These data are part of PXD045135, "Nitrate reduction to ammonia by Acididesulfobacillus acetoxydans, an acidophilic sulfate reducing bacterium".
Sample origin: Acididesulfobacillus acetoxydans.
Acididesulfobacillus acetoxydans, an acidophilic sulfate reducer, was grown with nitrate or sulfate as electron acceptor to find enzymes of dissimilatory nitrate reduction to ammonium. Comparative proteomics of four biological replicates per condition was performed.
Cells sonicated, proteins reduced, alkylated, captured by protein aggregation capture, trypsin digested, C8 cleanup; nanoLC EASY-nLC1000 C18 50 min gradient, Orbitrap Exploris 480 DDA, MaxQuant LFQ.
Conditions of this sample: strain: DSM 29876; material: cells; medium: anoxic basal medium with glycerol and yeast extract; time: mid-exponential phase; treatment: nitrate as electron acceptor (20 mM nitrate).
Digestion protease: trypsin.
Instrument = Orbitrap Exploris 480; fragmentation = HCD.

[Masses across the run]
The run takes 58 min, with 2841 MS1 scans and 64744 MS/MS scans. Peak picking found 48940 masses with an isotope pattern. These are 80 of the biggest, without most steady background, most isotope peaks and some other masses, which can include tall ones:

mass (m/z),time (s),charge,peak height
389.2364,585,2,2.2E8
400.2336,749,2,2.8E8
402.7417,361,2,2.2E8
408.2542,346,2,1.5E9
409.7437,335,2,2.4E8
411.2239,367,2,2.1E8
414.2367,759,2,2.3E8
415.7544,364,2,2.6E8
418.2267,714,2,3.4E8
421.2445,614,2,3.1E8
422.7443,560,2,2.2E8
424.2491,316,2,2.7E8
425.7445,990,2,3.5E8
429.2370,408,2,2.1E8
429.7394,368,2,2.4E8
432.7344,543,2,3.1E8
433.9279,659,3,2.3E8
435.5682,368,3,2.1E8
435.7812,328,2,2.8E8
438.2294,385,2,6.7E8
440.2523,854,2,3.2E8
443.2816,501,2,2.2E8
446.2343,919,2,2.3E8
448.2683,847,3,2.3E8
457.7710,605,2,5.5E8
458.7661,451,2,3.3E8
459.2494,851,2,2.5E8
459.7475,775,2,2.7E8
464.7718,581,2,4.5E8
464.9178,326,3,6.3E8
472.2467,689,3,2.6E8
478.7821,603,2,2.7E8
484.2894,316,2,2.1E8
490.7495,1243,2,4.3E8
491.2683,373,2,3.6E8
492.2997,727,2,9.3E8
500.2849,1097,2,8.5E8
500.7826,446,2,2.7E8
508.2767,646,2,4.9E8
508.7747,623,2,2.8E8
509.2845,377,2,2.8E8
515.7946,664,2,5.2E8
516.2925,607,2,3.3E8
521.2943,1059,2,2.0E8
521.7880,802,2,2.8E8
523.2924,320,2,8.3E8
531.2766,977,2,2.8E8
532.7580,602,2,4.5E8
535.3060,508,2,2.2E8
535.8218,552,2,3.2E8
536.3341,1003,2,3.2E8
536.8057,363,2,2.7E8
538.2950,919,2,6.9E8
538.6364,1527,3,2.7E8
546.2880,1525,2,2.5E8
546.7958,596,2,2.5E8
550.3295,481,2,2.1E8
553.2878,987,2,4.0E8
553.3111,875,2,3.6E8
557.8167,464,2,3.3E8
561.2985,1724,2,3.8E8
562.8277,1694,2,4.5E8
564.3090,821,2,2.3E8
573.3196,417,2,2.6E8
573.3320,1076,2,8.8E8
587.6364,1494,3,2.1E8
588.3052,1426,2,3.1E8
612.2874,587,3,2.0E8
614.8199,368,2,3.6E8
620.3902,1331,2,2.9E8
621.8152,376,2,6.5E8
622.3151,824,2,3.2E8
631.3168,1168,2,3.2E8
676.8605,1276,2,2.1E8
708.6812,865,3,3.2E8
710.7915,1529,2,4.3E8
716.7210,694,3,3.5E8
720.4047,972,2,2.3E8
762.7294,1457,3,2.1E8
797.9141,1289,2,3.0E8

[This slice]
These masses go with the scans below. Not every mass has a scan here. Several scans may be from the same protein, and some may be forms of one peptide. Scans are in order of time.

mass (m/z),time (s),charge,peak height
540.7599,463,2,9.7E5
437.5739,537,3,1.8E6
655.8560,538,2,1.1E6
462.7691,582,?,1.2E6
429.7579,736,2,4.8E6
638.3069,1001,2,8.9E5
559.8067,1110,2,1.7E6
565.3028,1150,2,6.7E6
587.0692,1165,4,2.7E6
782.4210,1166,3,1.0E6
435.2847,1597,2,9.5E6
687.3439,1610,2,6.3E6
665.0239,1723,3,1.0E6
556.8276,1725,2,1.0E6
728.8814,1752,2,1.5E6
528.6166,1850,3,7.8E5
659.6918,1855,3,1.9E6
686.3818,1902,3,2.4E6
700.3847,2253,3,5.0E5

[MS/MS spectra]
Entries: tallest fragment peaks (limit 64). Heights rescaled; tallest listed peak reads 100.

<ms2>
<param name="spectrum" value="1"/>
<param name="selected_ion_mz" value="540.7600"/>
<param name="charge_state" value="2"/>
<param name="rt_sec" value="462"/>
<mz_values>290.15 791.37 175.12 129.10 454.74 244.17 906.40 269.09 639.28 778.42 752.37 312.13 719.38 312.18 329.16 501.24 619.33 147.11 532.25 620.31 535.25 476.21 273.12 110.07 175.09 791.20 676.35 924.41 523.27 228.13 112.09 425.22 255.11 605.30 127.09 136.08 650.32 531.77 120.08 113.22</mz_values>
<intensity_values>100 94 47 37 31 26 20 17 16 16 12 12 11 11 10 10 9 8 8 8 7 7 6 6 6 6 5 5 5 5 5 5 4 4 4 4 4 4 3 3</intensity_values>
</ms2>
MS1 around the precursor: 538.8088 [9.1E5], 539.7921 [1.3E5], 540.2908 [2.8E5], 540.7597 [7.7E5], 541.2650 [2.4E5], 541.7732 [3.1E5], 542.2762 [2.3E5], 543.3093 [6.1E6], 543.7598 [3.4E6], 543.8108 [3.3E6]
Peptide candidates: {"GDRLYADDR": "99%"}
Protein: Acetyl-coenzyme A carboxylase carboxyl transferase subunit alpha (accA, A0A8S0W915)
Labelled peaks: 112.09 -> immonium R-NH3 | 136.08 -> immonium Y | 175.12 -> y1 | 273.12 -> y2-NH3 | 290.15 -> y2 | 312.13 -> b3-NH3 | 329.16 -> b3 | 425.22 -> b4-NH3 | 454.74 -> y7++ | 476.21 -> y4 | 639.28 -> y5 | 676.35 -> b6 | 752.37 -> y6 | 791.37 -> b7 | 906.40 -> b8

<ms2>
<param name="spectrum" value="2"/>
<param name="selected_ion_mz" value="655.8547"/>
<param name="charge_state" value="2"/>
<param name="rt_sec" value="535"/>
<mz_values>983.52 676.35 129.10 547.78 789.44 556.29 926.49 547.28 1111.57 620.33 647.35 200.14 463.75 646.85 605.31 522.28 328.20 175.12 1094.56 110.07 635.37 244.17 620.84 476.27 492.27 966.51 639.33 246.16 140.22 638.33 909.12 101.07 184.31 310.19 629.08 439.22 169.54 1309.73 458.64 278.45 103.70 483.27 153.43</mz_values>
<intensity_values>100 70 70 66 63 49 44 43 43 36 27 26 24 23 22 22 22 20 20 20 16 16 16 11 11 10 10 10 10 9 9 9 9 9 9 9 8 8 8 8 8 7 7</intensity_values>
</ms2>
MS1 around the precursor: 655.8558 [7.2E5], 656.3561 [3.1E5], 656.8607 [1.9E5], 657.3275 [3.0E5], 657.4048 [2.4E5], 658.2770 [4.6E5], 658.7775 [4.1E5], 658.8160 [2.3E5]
Peptide candidates: {"AKQGHLAEVMAR": "99%"}
Protein: FAD-dependent pyridine nucleotide-disulfide oxidoreductase (DEACI_1029, A0A8S0XAV8)
Labelled peaks: 101.07 -> immonium Q | 110.07 -> immonium H | 175.12 -> y1 | 200.14 -> b2 | 246.16 -> y2 | 310.19 -> b3-H2O | 328.20 -> b3 | 463.75 -> y8++ | 476.27 -> y4 | 492.27 -> y9++ | 522.28 -> b5 | 547.28 -> y10-H2O++ | 547.78 -> y10-NH3++ | 556.29 -> y10++ | 605.31 -> y5 | 620.33 -> y11++ | 635.37 -> b6 | 646.85 -> precursor-H2O++ | 647.35 -> precursor-NH3++ | 676.35 -> y6 | 789.44 -> y7 | 926.49 -> y8 | 983.52 -> y9 | 1094.56 -> y10-NH3 | 1111.57 -> y10

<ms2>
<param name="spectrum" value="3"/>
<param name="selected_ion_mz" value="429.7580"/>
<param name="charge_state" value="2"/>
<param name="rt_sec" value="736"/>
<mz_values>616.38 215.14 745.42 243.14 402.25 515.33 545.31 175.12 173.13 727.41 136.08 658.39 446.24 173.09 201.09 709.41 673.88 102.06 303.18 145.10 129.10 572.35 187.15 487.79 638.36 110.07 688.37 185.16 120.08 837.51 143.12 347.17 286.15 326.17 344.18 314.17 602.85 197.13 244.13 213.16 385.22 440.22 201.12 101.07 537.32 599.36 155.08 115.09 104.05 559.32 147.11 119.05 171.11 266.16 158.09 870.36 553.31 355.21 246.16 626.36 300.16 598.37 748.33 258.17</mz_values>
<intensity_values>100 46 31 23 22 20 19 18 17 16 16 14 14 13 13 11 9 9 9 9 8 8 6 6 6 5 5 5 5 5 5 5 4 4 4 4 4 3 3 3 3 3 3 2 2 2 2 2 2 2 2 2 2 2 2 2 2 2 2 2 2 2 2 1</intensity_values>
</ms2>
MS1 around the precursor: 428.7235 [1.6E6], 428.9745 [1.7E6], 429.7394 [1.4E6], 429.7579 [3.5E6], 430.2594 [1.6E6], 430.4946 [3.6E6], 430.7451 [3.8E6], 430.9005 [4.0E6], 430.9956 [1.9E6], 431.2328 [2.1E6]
Peptide candidates: {"LETLVQR": "99%"}
Protein: FAD-dependent pyridine nucleotide-disulfide oxidoreductase (DEACI_1029, A0A8S0XAV8)
Labelled peaks: 101.07 -> immonium Q | 102.06 -> immonium E | 158.09 -> y1-NH3 | 175.12 -> y1 | 185.16 -> LV-CO internal | 213.16 -> LV internal | 215.14 -> a2 | 243.14 -> b2 | 258.17 -> y4++ | 286.15 -> y2-NH3 | 303.18 -> y2 | 326.17 -> b3-H2O | 344.18 -> b3 | 385.22 -> y3-NH3 | 402.25 -> y3 | 515.33 -> y4 | 598.37 -> y5-H2O | 599.36 -> y5-NH3 | 616.38 -> y5 | 727.41 -> y6-H2O | 745.42 -> y6

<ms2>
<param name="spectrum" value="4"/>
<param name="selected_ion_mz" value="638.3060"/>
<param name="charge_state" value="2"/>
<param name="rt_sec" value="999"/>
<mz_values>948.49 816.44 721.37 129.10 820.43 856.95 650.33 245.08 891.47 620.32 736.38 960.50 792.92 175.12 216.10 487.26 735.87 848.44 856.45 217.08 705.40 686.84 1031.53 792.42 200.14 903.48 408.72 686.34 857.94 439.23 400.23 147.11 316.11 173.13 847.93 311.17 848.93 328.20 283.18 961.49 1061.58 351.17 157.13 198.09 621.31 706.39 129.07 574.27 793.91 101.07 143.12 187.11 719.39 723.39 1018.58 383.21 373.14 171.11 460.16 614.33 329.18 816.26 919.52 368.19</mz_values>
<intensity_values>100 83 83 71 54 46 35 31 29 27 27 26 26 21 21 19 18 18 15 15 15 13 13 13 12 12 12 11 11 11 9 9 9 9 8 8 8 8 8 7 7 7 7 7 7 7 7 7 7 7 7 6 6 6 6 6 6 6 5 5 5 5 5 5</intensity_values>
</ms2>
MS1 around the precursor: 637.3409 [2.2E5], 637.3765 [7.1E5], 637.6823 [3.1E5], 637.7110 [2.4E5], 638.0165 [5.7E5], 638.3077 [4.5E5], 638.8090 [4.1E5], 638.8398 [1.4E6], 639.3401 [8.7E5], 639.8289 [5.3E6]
Peptide candidates: {"DEAGSPVSMVQR": "99%"}
Protein: Mannose-1-phosphate guanylyltransferase (DEACI_0186, A0A8S0X2X1)
Labelled peaks: 101.07 -> immonium Q | 175.12 -> y1 | 198.09 -> AGS-H2O internal | 216.10 -> AGS internal | 217.08 -> a2 | 245.08 -> b2 | 316.11 -> b3 | 373.14 -> b4 | 408.72 -> y7++ | 460.16 -> b5 | 620.32 -> y5 | 719.39 -> y6 | 816.44 -> y7 | 903.48 -> y8 | 960.50 -> y9 | 1031.53 -> y10

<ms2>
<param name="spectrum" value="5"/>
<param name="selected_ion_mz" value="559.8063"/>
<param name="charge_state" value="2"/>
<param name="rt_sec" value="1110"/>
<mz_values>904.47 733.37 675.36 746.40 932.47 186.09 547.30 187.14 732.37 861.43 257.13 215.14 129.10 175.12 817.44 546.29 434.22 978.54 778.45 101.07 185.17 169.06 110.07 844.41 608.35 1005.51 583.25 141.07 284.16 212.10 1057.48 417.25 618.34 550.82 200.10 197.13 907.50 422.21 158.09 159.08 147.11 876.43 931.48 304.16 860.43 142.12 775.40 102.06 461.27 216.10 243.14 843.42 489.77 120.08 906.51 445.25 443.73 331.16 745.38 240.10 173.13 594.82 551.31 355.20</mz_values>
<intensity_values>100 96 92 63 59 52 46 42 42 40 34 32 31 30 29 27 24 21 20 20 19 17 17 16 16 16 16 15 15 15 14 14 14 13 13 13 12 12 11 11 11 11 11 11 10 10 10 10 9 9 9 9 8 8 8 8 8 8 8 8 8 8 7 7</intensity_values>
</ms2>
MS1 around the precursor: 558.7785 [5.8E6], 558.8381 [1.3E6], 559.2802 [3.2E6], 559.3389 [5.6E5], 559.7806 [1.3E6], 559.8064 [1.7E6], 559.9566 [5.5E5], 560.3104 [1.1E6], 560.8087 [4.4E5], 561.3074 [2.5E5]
Peptide candidates: {"LTSAAGALGMAR": "99%"}
Protein: Acyl-CoA dehydrogenase (DEACI_0560, A0A8S0W842)
Labelled peaks: 158.09 -> y1-NH3 | 175.12 -> y1 | 187.14 -> a2 | 197.13 -> b2-H2O | 200.10 -> AAG internal | 215.14 -> b2 | 284.16 -> b3-H2O | 331.16 -> TSAA internal | 355.20 -> b4-H2O | 434.22 -> y4 | 443.73 -> y10-H2O++ | 547.30 -> y5 | 618.34 -> y6 | 675.36 -> y7 | 746.40 -> y8 | 817.44 -> y9 | 904.47 -> y10 | 1005.51 -> y11
Another precursor seems to contribute: QESQQVAEGLFKEGK/3 at m/z 559.96, with 147.11 -> y1 | 461.27 -> y4 | 778.45 -> y7 | 907.50 -> y8 | 978.54 -> y9

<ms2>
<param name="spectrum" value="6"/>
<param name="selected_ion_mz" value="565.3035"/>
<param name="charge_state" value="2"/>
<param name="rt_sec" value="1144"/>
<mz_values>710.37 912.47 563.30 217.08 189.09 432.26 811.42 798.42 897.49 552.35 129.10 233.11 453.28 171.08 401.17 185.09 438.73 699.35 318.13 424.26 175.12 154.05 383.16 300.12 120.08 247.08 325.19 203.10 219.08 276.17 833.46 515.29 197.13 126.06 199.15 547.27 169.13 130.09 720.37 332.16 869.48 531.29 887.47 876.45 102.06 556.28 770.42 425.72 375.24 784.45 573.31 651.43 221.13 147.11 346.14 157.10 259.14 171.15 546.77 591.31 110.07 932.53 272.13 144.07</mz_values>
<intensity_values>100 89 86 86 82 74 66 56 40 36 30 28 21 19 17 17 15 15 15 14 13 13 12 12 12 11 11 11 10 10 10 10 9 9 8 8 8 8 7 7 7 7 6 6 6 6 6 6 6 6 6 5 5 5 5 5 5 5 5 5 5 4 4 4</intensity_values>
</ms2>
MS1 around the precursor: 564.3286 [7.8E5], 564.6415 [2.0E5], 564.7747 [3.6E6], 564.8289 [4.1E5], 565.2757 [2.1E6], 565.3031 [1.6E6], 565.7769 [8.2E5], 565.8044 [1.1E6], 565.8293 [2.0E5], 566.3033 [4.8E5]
Peptide candidates: {"DMVKPGAVVVD": "65%"}
Protein: Bifunctional protein FolD (folD, A0A8S0WGR9), if the peptide is right
Labelled peaks: 219.08 -> a2 | 233.11 -> y2 | 247.08 -> b2 | 346.14 -> b3 | 699.35 -> b7 | 770.42 -> a8 | 784.45 -> y8 | 798.42 -> b8 | 897.49 -> b9

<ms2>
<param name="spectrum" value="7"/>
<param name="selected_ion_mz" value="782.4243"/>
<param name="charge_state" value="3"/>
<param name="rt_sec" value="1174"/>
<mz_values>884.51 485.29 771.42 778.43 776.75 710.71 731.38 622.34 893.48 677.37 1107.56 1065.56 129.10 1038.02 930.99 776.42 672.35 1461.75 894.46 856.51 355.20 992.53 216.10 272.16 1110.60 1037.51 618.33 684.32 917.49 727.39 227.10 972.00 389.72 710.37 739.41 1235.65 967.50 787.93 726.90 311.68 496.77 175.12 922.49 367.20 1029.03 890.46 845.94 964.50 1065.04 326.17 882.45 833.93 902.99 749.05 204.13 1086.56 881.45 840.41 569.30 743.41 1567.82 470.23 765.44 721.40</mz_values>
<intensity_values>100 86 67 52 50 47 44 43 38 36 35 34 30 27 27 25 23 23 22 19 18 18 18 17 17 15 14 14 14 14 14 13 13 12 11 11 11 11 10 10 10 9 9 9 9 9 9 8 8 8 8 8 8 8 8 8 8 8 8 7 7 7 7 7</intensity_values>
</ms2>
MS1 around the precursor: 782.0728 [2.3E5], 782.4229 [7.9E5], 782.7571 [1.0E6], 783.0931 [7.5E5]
Peptide candidates: {"ERIMAAVLPEKDVDGVHPVNR": "99%"}
Protein: Bifunctional protein FolD (folD, A0A8S0WGR9)
Labelled peaks: 175.12 -> y1 | 227.10 -> PE internal | 311.68 -> y5++ | 355.20 -> PEK internal | 389.72 -> y7++ | 470.23 -> PEKD internal | 485.29 -> y4 | 496.77 -> y9++ | 569.30 -> PEKDV internal | 618.33 -> y11++ | 622.34 -> y5 | 672.35 -> b6 | 677.37 -> b12++ | 684.32 -> PEKDVD internal | 726.90 -> b13++ | 727.39 -> b13++ iso1 | 731.38 -> y13++ | 739.41 -> y20+++ | 771.42 -> b7 | 776.42 -> precursor-H2O+++ | 776.75 -> precursor-NH3+++ | 778.43 -> y7 | 787.93 -> y14++ | 856.51 -> a8 | 884.51 -> b8 | 930.99 -> b17++ | 992.53 -> y9 | 1107.56 -> y10 | 1110.60 -> b10 | 1235.65 -> y11 | 1461.75 -> y13 | 1567.82 -> b14

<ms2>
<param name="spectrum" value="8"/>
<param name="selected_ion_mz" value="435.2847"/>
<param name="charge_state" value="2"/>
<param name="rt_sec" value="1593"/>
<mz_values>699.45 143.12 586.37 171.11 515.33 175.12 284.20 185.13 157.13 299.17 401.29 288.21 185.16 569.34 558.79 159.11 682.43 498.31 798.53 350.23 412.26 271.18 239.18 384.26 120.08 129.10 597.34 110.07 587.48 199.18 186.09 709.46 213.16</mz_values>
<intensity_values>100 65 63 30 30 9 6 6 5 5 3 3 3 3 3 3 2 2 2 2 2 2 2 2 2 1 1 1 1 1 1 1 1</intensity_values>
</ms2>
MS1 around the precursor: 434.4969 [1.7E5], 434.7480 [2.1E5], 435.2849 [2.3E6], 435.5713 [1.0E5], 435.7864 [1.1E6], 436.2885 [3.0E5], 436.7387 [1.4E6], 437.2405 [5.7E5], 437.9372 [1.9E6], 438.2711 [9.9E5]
Peptide candidates: {"AVLANLLR": "99%"}
Protein: Acetyl-coenzyme A carboxylase carboxyl transferase subunit beta (accD, A0A8S0X670)
Labelled peaks: 143.12 -> a2 | 157.13 -> LA-CO internal | 171.11 -> b2 | 175.12 -> y1 | 185.13 -> LA internal | 185.16 -> VL-CO internal | 186.09 -> AN internal | 213.16 -> VL internal | 271.18 -> y2-NH3 | 284.20 -> b3 | 288.21 -> y2 | 299.17 -> LAN internal | 350.23 -> y6++ | 384.26 -> y3-NH3 | 401.29 -> y3 | 412.26 -> LANL internal | 498.31 -> y4-NH3 | 515.33 -> y4 | 569.34 -> y5-NH3 | 586.37 -> y5 | 682.43 -> y6-NH3 | 699.45 -> y6 | 798.53 -> y7

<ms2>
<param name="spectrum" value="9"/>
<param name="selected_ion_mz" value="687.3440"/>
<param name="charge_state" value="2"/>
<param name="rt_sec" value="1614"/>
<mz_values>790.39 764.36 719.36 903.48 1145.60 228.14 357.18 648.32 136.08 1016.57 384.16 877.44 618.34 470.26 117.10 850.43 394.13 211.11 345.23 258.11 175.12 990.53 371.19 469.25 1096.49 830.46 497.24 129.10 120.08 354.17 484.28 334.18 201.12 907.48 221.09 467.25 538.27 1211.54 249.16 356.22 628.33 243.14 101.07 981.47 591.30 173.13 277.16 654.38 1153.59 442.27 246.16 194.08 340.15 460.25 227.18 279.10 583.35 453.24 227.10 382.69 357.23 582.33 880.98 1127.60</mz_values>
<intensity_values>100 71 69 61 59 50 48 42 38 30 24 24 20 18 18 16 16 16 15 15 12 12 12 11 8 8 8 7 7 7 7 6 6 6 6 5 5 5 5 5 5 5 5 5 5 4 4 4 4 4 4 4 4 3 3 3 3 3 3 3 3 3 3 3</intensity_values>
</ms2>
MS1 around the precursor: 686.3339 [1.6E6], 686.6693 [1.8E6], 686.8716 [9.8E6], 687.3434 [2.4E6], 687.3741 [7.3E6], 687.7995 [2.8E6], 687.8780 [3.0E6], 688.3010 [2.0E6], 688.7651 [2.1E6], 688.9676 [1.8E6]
Peptide candidates: {"YGYIIPEYAER": "99%"}
Protein: Mannose-1-phosphate guanylyltransferase (DEACI_0186, A0A8S0X2X1)
Labelled peaks: 136.08 -> immonium Y | 175.12 -> y1 | 221.09 -> b2 | 334.18 -> GYI internal | 382.69 -> y6++ | 384.16 -> b3 | 469.25 -> a4 | 497.24 -> b4 | 538.27 -> y4 | 764.36 -> y6 | 877.44 -> y7 | 981.47 -> b8-H2O | 990.53 -> y8 | 1153.59 -> y9
Another precursor seems to contribute: VQELLAAGMDVAR/2 at m/z 686.87, with 228.14 -> b2 | 246.16 -> y2 | 345.23 -> y3 | 357.18 -> b3 | 460.25 -> y4 | 470.26 -> b4 | 583.35 -> b5 | 591.30 -> y5 | 648.32 -> y6 | 654.38 -> b6 | 719.36 -> y7 | 790.39 -> y8 | 903.48 -> y9 | 1016.57 -> y10 | 1145.60 -> y11

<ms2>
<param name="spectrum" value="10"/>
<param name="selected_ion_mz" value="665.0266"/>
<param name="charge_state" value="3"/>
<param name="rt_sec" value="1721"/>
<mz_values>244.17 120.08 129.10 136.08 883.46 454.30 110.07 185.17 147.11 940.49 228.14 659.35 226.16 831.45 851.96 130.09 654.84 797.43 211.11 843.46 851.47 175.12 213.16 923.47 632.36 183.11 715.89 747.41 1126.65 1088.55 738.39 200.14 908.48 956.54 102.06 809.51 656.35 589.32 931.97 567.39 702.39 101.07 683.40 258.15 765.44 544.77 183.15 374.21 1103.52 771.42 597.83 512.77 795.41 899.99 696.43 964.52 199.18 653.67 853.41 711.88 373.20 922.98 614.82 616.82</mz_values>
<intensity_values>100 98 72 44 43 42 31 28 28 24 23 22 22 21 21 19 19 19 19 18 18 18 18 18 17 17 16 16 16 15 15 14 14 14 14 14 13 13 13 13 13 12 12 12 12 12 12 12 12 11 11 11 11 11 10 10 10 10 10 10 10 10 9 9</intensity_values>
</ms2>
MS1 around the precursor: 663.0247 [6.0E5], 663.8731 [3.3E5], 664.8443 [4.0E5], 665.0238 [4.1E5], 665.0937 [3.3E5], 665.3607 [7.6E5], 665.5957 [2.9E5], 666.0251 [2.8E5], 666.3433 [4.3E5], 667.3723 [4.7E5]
Peptide candidates: {"LNGDTQTHGIM(ox)IELPLPK": "99%"}
Protein: Bifunctional protein FolD (folD, A0A8S0WGR9)
Labelled peaks: 101.07 -> immonium Q | 102.06 -> immonium E | 110.07 -> immonium H | 129.10 -> y1-H2O | 130.09 -> y1-NH3 | 147.11 -> y1 | 200.14 -> a2 | 211.11 -> b2-NH3 | 226.16 -> y2-H2O | 228.14 -> b2 | 244.17 -> y2 | 374.21 -> IM(ox)I internal | 454.30 -> y4 | 567.39 -> y5 | 632.36 -> y11++ | 659.35 -> precursor-NH3+++ | 696.43 -> y6 | 738.39 -> y13-NH3++ | 765.44 -> y14-CH4SO++ | 797.43 -> y14++ | 809.51 -> y7 | 851.47 -> y16-CH4SO++ | 883.46 -> y16++ | 931.97 -> y17-NH3++ | 940.49 -> y17++ | 956.54 -> y8 | 1126.65 -> y10

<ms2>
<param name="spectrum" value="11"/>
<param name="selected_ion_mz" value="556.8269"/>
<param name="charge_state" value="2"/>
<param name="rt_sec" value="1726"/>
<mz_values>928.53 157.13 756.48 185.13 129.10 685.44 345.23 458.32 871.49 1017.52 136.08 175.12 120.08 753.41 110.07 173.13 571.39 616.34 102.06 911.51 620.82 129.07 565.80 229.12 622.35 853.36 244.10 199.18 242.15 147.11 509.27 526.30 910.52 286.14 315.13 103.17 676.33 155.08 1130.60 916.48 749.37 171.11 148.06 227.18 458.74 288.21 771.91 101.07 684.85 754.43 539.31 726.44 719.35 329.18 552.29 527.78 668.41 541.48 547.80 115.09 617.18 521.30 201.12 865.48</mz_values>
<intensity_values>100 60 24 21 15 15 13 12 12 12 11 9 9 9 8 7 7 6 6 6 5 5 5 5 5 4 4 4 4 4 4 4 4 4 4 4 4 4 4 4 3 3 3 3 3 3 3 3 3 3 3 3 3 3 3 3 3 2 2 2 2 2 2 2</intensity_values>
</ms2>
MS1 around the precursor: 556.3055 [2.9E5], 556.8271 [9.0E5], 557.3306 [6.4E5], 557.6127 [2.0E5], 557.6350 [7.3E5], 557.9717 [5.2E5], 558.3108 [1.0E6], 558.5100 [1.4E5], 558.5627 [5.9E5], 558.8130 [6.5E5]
Peptide candidates: {"ALGDANLLGLR": "99%"}
Protein: Acyl-CoA dehydrogenase (DEACI_0560, A0A8S0W842)
Labelled peaks: 157.13 -> a2 | 171.11 -> LG internal | 175.12 -> y1 | 185.13 -> b2 | 199.18 -> LL-CO internal | 227.18 -> LL internal | 242.15 -> b3 | 244.10 -> GDA internal | 286.14 -> LGD internal | 288.21 -> y2 | 345.23 -> y3 | 458.32 -> y4 | 521.30 -> y10++ | 571.39 -> y5 | 668.41 -> y6-NH3 | 685.44 -> y6 | 756.48 -> y7 | 871.49 -> y8 | 910.52 -> y9-H2O | 911.51 -> y9-NH3 | 928.53 -> y9
Another precursor seems to contribute: AGADLLITYHALDAAR/3 at m/z 557.64, with 129.07 -> b2 | 315.13 -> b4 | 616.34 -> y6 | 753.41 -> y7 | 1017.52 -> y9 | 1130.60 -> y10

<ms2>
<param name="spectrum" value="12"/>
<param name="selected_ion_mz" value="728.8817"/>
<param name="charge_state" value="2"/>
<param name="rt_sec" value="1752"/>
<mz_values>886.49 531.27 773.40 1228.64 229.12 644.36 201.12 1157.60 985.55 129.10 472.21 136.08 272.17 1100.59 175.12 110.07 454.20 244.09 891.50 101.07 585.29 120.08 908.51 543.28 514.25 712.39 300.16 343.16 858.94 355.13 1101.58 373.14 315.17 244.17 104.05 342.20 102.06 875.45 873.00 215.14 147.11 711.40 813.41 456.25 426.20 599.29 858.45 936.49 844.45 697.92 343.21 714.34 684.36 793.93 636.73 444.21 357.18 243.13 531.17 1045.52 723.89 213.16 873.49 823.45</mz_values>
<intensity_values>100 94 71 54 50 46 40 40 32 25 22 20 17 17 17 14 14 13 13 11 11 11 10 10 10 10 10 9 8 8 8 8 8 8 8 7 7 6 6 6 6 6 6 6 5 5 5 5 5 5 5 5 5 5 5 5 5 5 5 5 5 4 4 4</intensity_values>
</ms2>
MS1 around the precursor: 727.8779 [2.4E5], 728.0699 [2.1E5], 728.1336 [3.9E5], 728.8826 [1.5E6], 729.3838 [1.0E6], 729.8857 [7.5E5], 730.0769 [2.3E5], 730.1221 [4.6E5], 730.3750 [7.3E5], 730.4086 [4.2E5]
Peptide candidates: {"VEAGDVLEIPAGMR": "99%"}
Protein: Mannose-1-phosphate guanylyltransferase (DEACI_0186, A0A8S0X2X1)
Labelled peaks: 102.06 -> immonium E | 104.05 -> immonium M | 175.12 -> y1 | 201.12 -> a2 | 213.16 -> VL internal | 215.14 -> LE-CO internal | 229.12 -> b2 | 243.13 -> LE internal | 244.09 -> AGD internal | 300.16 -> b3 | 342.20 -> VLE internal | 343.16 -> AGDV internal | 357.18 -> b4 | 373.14 -> EAGD internal | 444.21 -> a5 | 454.20 -> b5-H2O | 472.21 -> b5 | 514.25 -> y5-NH3 | 531.27 -> y5 | 644.36 -> y6 | 684.36 -> b7 | 773.40 -> y7 | 813.41 -> b8 | 886.49 -> y8 | 985.55 -> y9 | 1100.59 -> y10 | 1157.60 -> y11 | 1228.64 -> y12

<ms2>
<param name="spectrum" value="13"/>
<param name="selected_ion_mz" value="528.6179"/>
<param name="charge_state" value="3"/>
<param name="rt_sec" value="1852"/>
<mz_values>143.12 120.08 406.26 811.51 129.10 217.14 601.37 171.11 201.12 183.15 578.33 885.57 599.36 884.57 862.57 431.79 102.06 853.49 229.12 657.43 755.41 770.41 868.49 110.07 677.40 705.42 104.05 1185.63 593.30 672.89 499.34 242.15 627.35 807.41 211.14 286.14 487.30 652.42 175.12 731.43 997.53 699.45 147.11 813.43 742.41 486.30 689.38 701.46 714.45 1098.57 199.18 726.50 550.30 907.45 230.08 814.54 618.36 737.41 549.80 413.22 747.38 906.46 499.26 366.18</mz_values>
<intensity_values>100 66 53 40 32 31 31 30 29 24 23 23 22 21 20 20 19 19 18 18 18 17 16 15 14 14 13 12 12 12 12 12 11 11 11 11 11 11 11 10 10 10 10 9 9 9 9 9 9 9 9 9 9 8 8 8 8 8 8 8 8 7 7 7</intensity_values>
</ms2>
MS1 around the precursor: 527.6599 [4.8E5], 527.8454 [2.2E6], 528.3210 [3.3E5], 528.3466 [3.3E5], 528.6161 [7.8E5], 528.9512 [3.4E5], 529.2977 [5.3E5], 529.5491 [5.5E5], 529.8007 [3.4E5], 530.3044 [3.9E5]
Peptide candidates: {"GIDLSTEIQTLEHK": "99%"}
Protein: Acetyl-coenzyme A carboxylase carboxyl transferase subunit alpha (accA, A0A8S0W915)
Labelled peaks: 102.06 -> immonium E | 110.07 -> immonium H | 129.10 -> y1-H2O | 143.12 -> a2 | 147.11 -> y1 | 171.11 -> b2 | 286.14 -> b3 | 413.22 -> y3 | 499.26 -> y8++ | 549.80 -> y9++ | 550.30 -> y9++ iso1 | 593.30 -> y10++ | 627.35 -> y5 | 755.41 -> y6 | 868.49 -> y7 | 997.53 -> y8 | 1098.57 -> y9 | 1185.63 -> y10

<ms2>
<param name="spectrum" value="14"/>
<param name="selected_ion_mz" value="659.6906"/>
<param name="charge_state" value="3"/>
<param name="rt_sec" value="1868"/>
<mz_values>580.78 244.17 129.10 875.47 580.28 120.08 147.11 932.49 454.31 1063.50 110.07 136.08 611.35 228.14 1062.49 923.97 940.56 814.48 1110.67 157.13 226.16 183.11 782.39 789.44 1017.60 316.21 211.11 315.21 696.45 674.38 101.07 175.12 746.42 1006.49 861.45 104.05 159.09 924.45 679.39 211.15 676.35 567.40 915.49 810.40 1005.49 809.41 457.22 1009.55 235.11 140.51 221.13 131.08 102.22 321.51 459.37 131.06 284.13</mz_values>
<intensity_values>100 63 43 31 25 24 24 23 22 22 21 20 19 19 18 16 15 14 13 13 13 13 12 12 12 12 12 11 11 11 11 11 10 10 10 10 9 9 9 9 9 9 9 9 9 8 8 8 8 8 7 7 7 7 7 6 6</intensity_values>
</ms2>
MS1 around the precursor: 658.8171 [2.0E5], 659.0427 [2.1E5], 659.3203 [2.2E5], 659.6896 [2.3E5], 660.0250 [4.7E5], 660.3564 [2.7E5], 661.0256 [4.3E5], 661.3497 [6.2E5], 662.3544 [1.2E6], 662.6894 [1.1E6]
Against scan 10, the neutral mass is about 16.01 Da lighter. Shared peaks include that scan's b2, y1, y2, y4 and y5. Shifted by that mass, divided by the ion's charge: scan 10's y14++ to 789.44, y16++ to 875.47, y17++ to 932.49.
Peptide candidates: {"LNGDTQTHGIMIELPLPK": "99%"}
Protein: Bifunctional protein FolD (folD, A0A8S0WGR9)
Labelled peaks: 101.07 -> immonium Q | 104.05 -> immonium M | 110.07 -> immonium H | 129.10 -> y1-H2O | 147.11 -> y1 | 211.11 -> b2-NH3 | 226.16 -> y2-H2O | 228.14 -> b2 | 244.17 -> y2 | 454.31 -> y4 | 567.40 -> y5 | 789.44 -> y14++ | 875.47 -> y16++ | 923.97 -> y17-NH3++ | 932.49 -> y17++ | 940.56 -> y8 | 1110.67 -> y10

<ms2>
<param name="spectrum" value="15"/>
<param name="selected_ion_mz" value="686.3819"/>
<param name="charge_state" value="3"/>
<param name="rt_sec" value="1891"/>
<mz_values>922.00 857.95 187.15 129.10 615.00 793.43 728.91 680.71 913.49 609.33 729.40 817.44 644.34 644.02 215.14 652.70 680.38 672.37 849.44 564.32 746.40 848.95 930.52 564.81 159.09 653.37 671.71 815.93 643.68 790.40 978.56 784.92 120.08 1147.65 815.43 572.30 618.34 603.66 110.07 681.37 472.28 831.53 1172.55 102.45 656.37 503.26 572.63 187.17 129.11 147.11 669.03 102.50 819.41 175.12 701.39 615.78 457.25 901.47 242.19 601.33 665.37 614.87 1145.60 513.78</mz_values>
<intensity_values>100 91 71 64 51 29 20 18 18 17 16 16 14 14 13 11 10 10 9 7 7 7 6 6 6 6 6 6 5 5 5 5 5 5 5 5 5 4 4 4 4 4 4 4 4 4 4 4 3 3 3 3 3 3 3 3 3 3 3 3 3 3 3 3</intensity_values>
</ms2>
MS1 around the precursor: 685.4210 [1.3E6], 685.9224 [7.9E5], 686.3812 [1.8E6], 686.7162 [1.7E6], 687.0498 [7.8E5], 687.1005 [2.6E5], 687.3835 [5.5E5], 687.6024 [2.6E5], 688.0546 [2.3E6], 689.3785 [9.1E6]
Peptide candidates: {"TLKEEIRQEIAQWREK": "99%"}
Protein: Bifunctional protein FolD (folD, A0A8S0WGR9)
Labelled peaks: 129.10 -> y1-H2O | 129.11 -> immonium R | 147.11 -> y1 | 159.09 -> immonium W | 187.15 -> a2 | 215.14 -> b2 | 242.19 -> LK internal | 457.25 -> y7-NH3++ | 472.28 -> b4 | 564.32 -> b9++ | 572.30 -> y13+++ | 601.33 -> b5 | 615.00 -> y14+++ | 618.34 -> y4 | 652.70 -> y15+++ | 656.37 -> b11++ | 672.37 -> y10++ | 680.38 -> precursor-H2O+++ | 680.71 -> precursor-NH3+++ | 728.91 -> y11++ | 746.40 -> y5 | 784.92 -> y12-NH3++ | 793.43 -> y12++ | 817.44 -> y6 | 848.95 -> y13-H2O++ | 849.44 -> y13-NH3++ | 857.95 -> y13++ | 913.49 -> y7-NH3 | 922.00 -> y14++ | 930.52 -> y7

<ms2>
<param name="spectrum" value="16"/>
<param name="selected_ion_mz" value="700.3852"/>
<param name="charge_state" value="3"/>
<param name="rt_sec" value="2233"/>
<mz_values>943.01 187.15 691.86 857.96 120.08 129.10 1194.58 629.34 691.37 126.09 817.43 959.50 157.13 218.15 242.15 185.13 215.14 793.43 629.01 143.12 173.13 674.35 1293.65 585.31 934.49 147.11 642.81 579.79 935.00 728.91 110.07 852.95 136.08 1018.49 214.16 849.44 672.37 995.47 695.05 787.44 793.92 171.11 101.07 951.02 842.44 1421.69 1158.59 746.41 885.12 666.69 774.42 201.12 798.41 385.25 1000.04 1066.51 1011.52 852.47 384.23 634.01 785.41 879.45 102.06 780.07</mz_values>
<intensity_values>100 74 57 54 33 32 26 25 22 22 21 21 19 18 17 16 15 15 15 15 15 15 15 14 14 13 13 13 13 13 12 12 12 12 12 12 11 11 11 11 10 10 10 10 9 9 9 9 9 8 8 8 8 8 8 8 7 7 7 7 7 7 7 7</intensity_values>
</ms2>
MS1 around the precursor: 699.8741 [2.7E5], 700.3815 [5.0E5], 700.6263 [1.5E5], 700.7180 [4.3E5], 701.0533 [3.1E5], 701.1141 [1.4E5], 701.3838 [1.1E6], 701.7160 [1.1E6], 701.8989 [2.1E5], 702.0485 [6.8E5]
Relative to scan 15, this peptide measures about 42.01 Da heavier. The peaks in common include that scan's b2, y1, y5, y6, y10++, y11++, y12++ and y13++. Shifted by that mass, divided by the ion's charge: that scan's b9++ to 585.31, y14++ to 943.01, y14+++ to 629.01.
Peptide candidates: {"TLK(ac)EEIRQEIAQWREK": "99%"}
Protein: Bifunctional protein FolD (folD, A0A8S0WGR9)
Labelled peaks: 101.07 -> immonium Q | 102.06 -> immonium E | 126.09 -> immonium K(ac)-NH3 | 129.10 -> y1-H2O | 143.12 -> immonium K(ac) | 147.11 -> y1 | 187.15 -> a2 | 215.14 -> b2 | 385.25 -> b3 | 585.31 -> b9++ | 629.01 -> y14+++ | 629.34 -> y14+++ iso1 | 672.37 -> y10++ | 728.91 -> y11++ | 746.41 -> y5 | 793.43 -> y12++ | 817.43 -> y6 | 849.44 -> y13-NH3++ | 857.96 -> y13++ | 934.49 -> y14-NH3++ | 943.01 -> y14++
Another precursor seems to contribute: LAGGVAVIQVGAATETEMKEK/3 at m/z 701.38, with 185.13 -> b2 | 242.15 -> b3 | 995.47 -> y8 | 1066.51 -> y9 | 1194.58 -> y11 | 1293.65 -> y12

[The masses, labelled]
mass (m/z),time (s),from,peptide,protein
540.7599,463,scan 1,GDRLYADDR,accA
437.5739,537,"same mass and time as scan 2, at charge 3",AKQGHLAEVMAR,FAD-dependent pyridine nucleotide-disulfide oxidoreductase (A0A8S0XAV8)
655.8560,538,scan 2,AKQGHLAEVMAR,FAD-dependent pyridine nucleotide-disulfide oxidoreductase (A0A8S0XAV8)
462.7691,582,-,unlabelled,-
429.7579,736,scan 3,LETLVQR,FAD-dependent pyridine nucleotide-disulfide oxidoreductase (A0A8S0XAV8)
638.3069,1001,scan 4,DEAGSPVSMVQR,Mannose-1-phosphate guanylyltransferase (A0A8S0X2X1)
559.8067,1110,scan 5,LTSAAGALGMAR,Acyl-CoA dehydrogenase (A0A8S0W842)
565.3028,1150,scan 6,DMVKPGAVVVD (uncertain),"folD, if the peptide is right"
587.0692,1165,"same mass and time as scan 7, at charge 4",ERIMAAVLPEKDVDGVHPVNR,folD
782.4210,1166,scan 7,ERIMAAVLPEKDVDGVHPVNR,folD
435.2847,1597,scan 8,AVLANLLR,accD
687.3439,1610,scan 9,YGYIIPEYAER,Mannose-1-phosphate guanylyltransferase (A0A8S0X2X1)
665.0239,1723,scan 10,LNGDTQTHGIM(ox)IELPLPK,folD
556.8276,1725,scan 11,ALGDANLLGLR,Acyl-CoA dehydrogenase (A0A8S0W842)
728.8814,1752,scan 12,VEAGDVLEIPAGMR,Mannose-1-phosphate guanylyltransferase (A0A8S0X2X1)
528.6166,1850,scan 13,GIDLSTEIQTLEHK,accA
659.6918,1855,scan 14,LNGDTQTHGIMIELPLPK,folD
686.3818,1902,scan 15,TLKEEIRQEIAQWREK,folD
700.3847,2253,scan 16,TLK(ac)EEIRQEIAQWREK,folD

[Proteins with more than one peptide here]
- Scans 1 and 13: 2 peptides of Acetyl-coenzyme A carboxylase carboxyl transferase subunit alpha (accA, A0A8S0W915). These scans cover residues 29-42 and 87-95 of its 361 residues.
- Scans 2 and 3: 2 peptides of FAD-dependent pyridine nucleotide-disulfide oxidoreductase (DEACI_1029, A0A8S0XAV8). These scans cover residues 133-139 and 299-310 of its 389 residues.
- Scans 4, 9 and 12: 3 peptides of Mannose-1-phosphate guanylyltransferase (DEACI_0186, A0A8S0X2X1). These scans cover residues 44-55, 168-178 and 423-436 of its 477 residues.
- Scans 5 and 11: 2 peptides of Acyl-CoA dehydrogenase (DEACI_0560, A0A8S0W842). These scans cover residues 47-57 and 246-257 of its 412 residues.
- Scans 7, 10, 14, 15 and 16: 3 peptides of Bifunctional protein FolD (folD, A0A8S0WGR9). These scans cover residues 13-28, 84-101 and 106-126 of its 284 residues. Scan 6 may belong here too.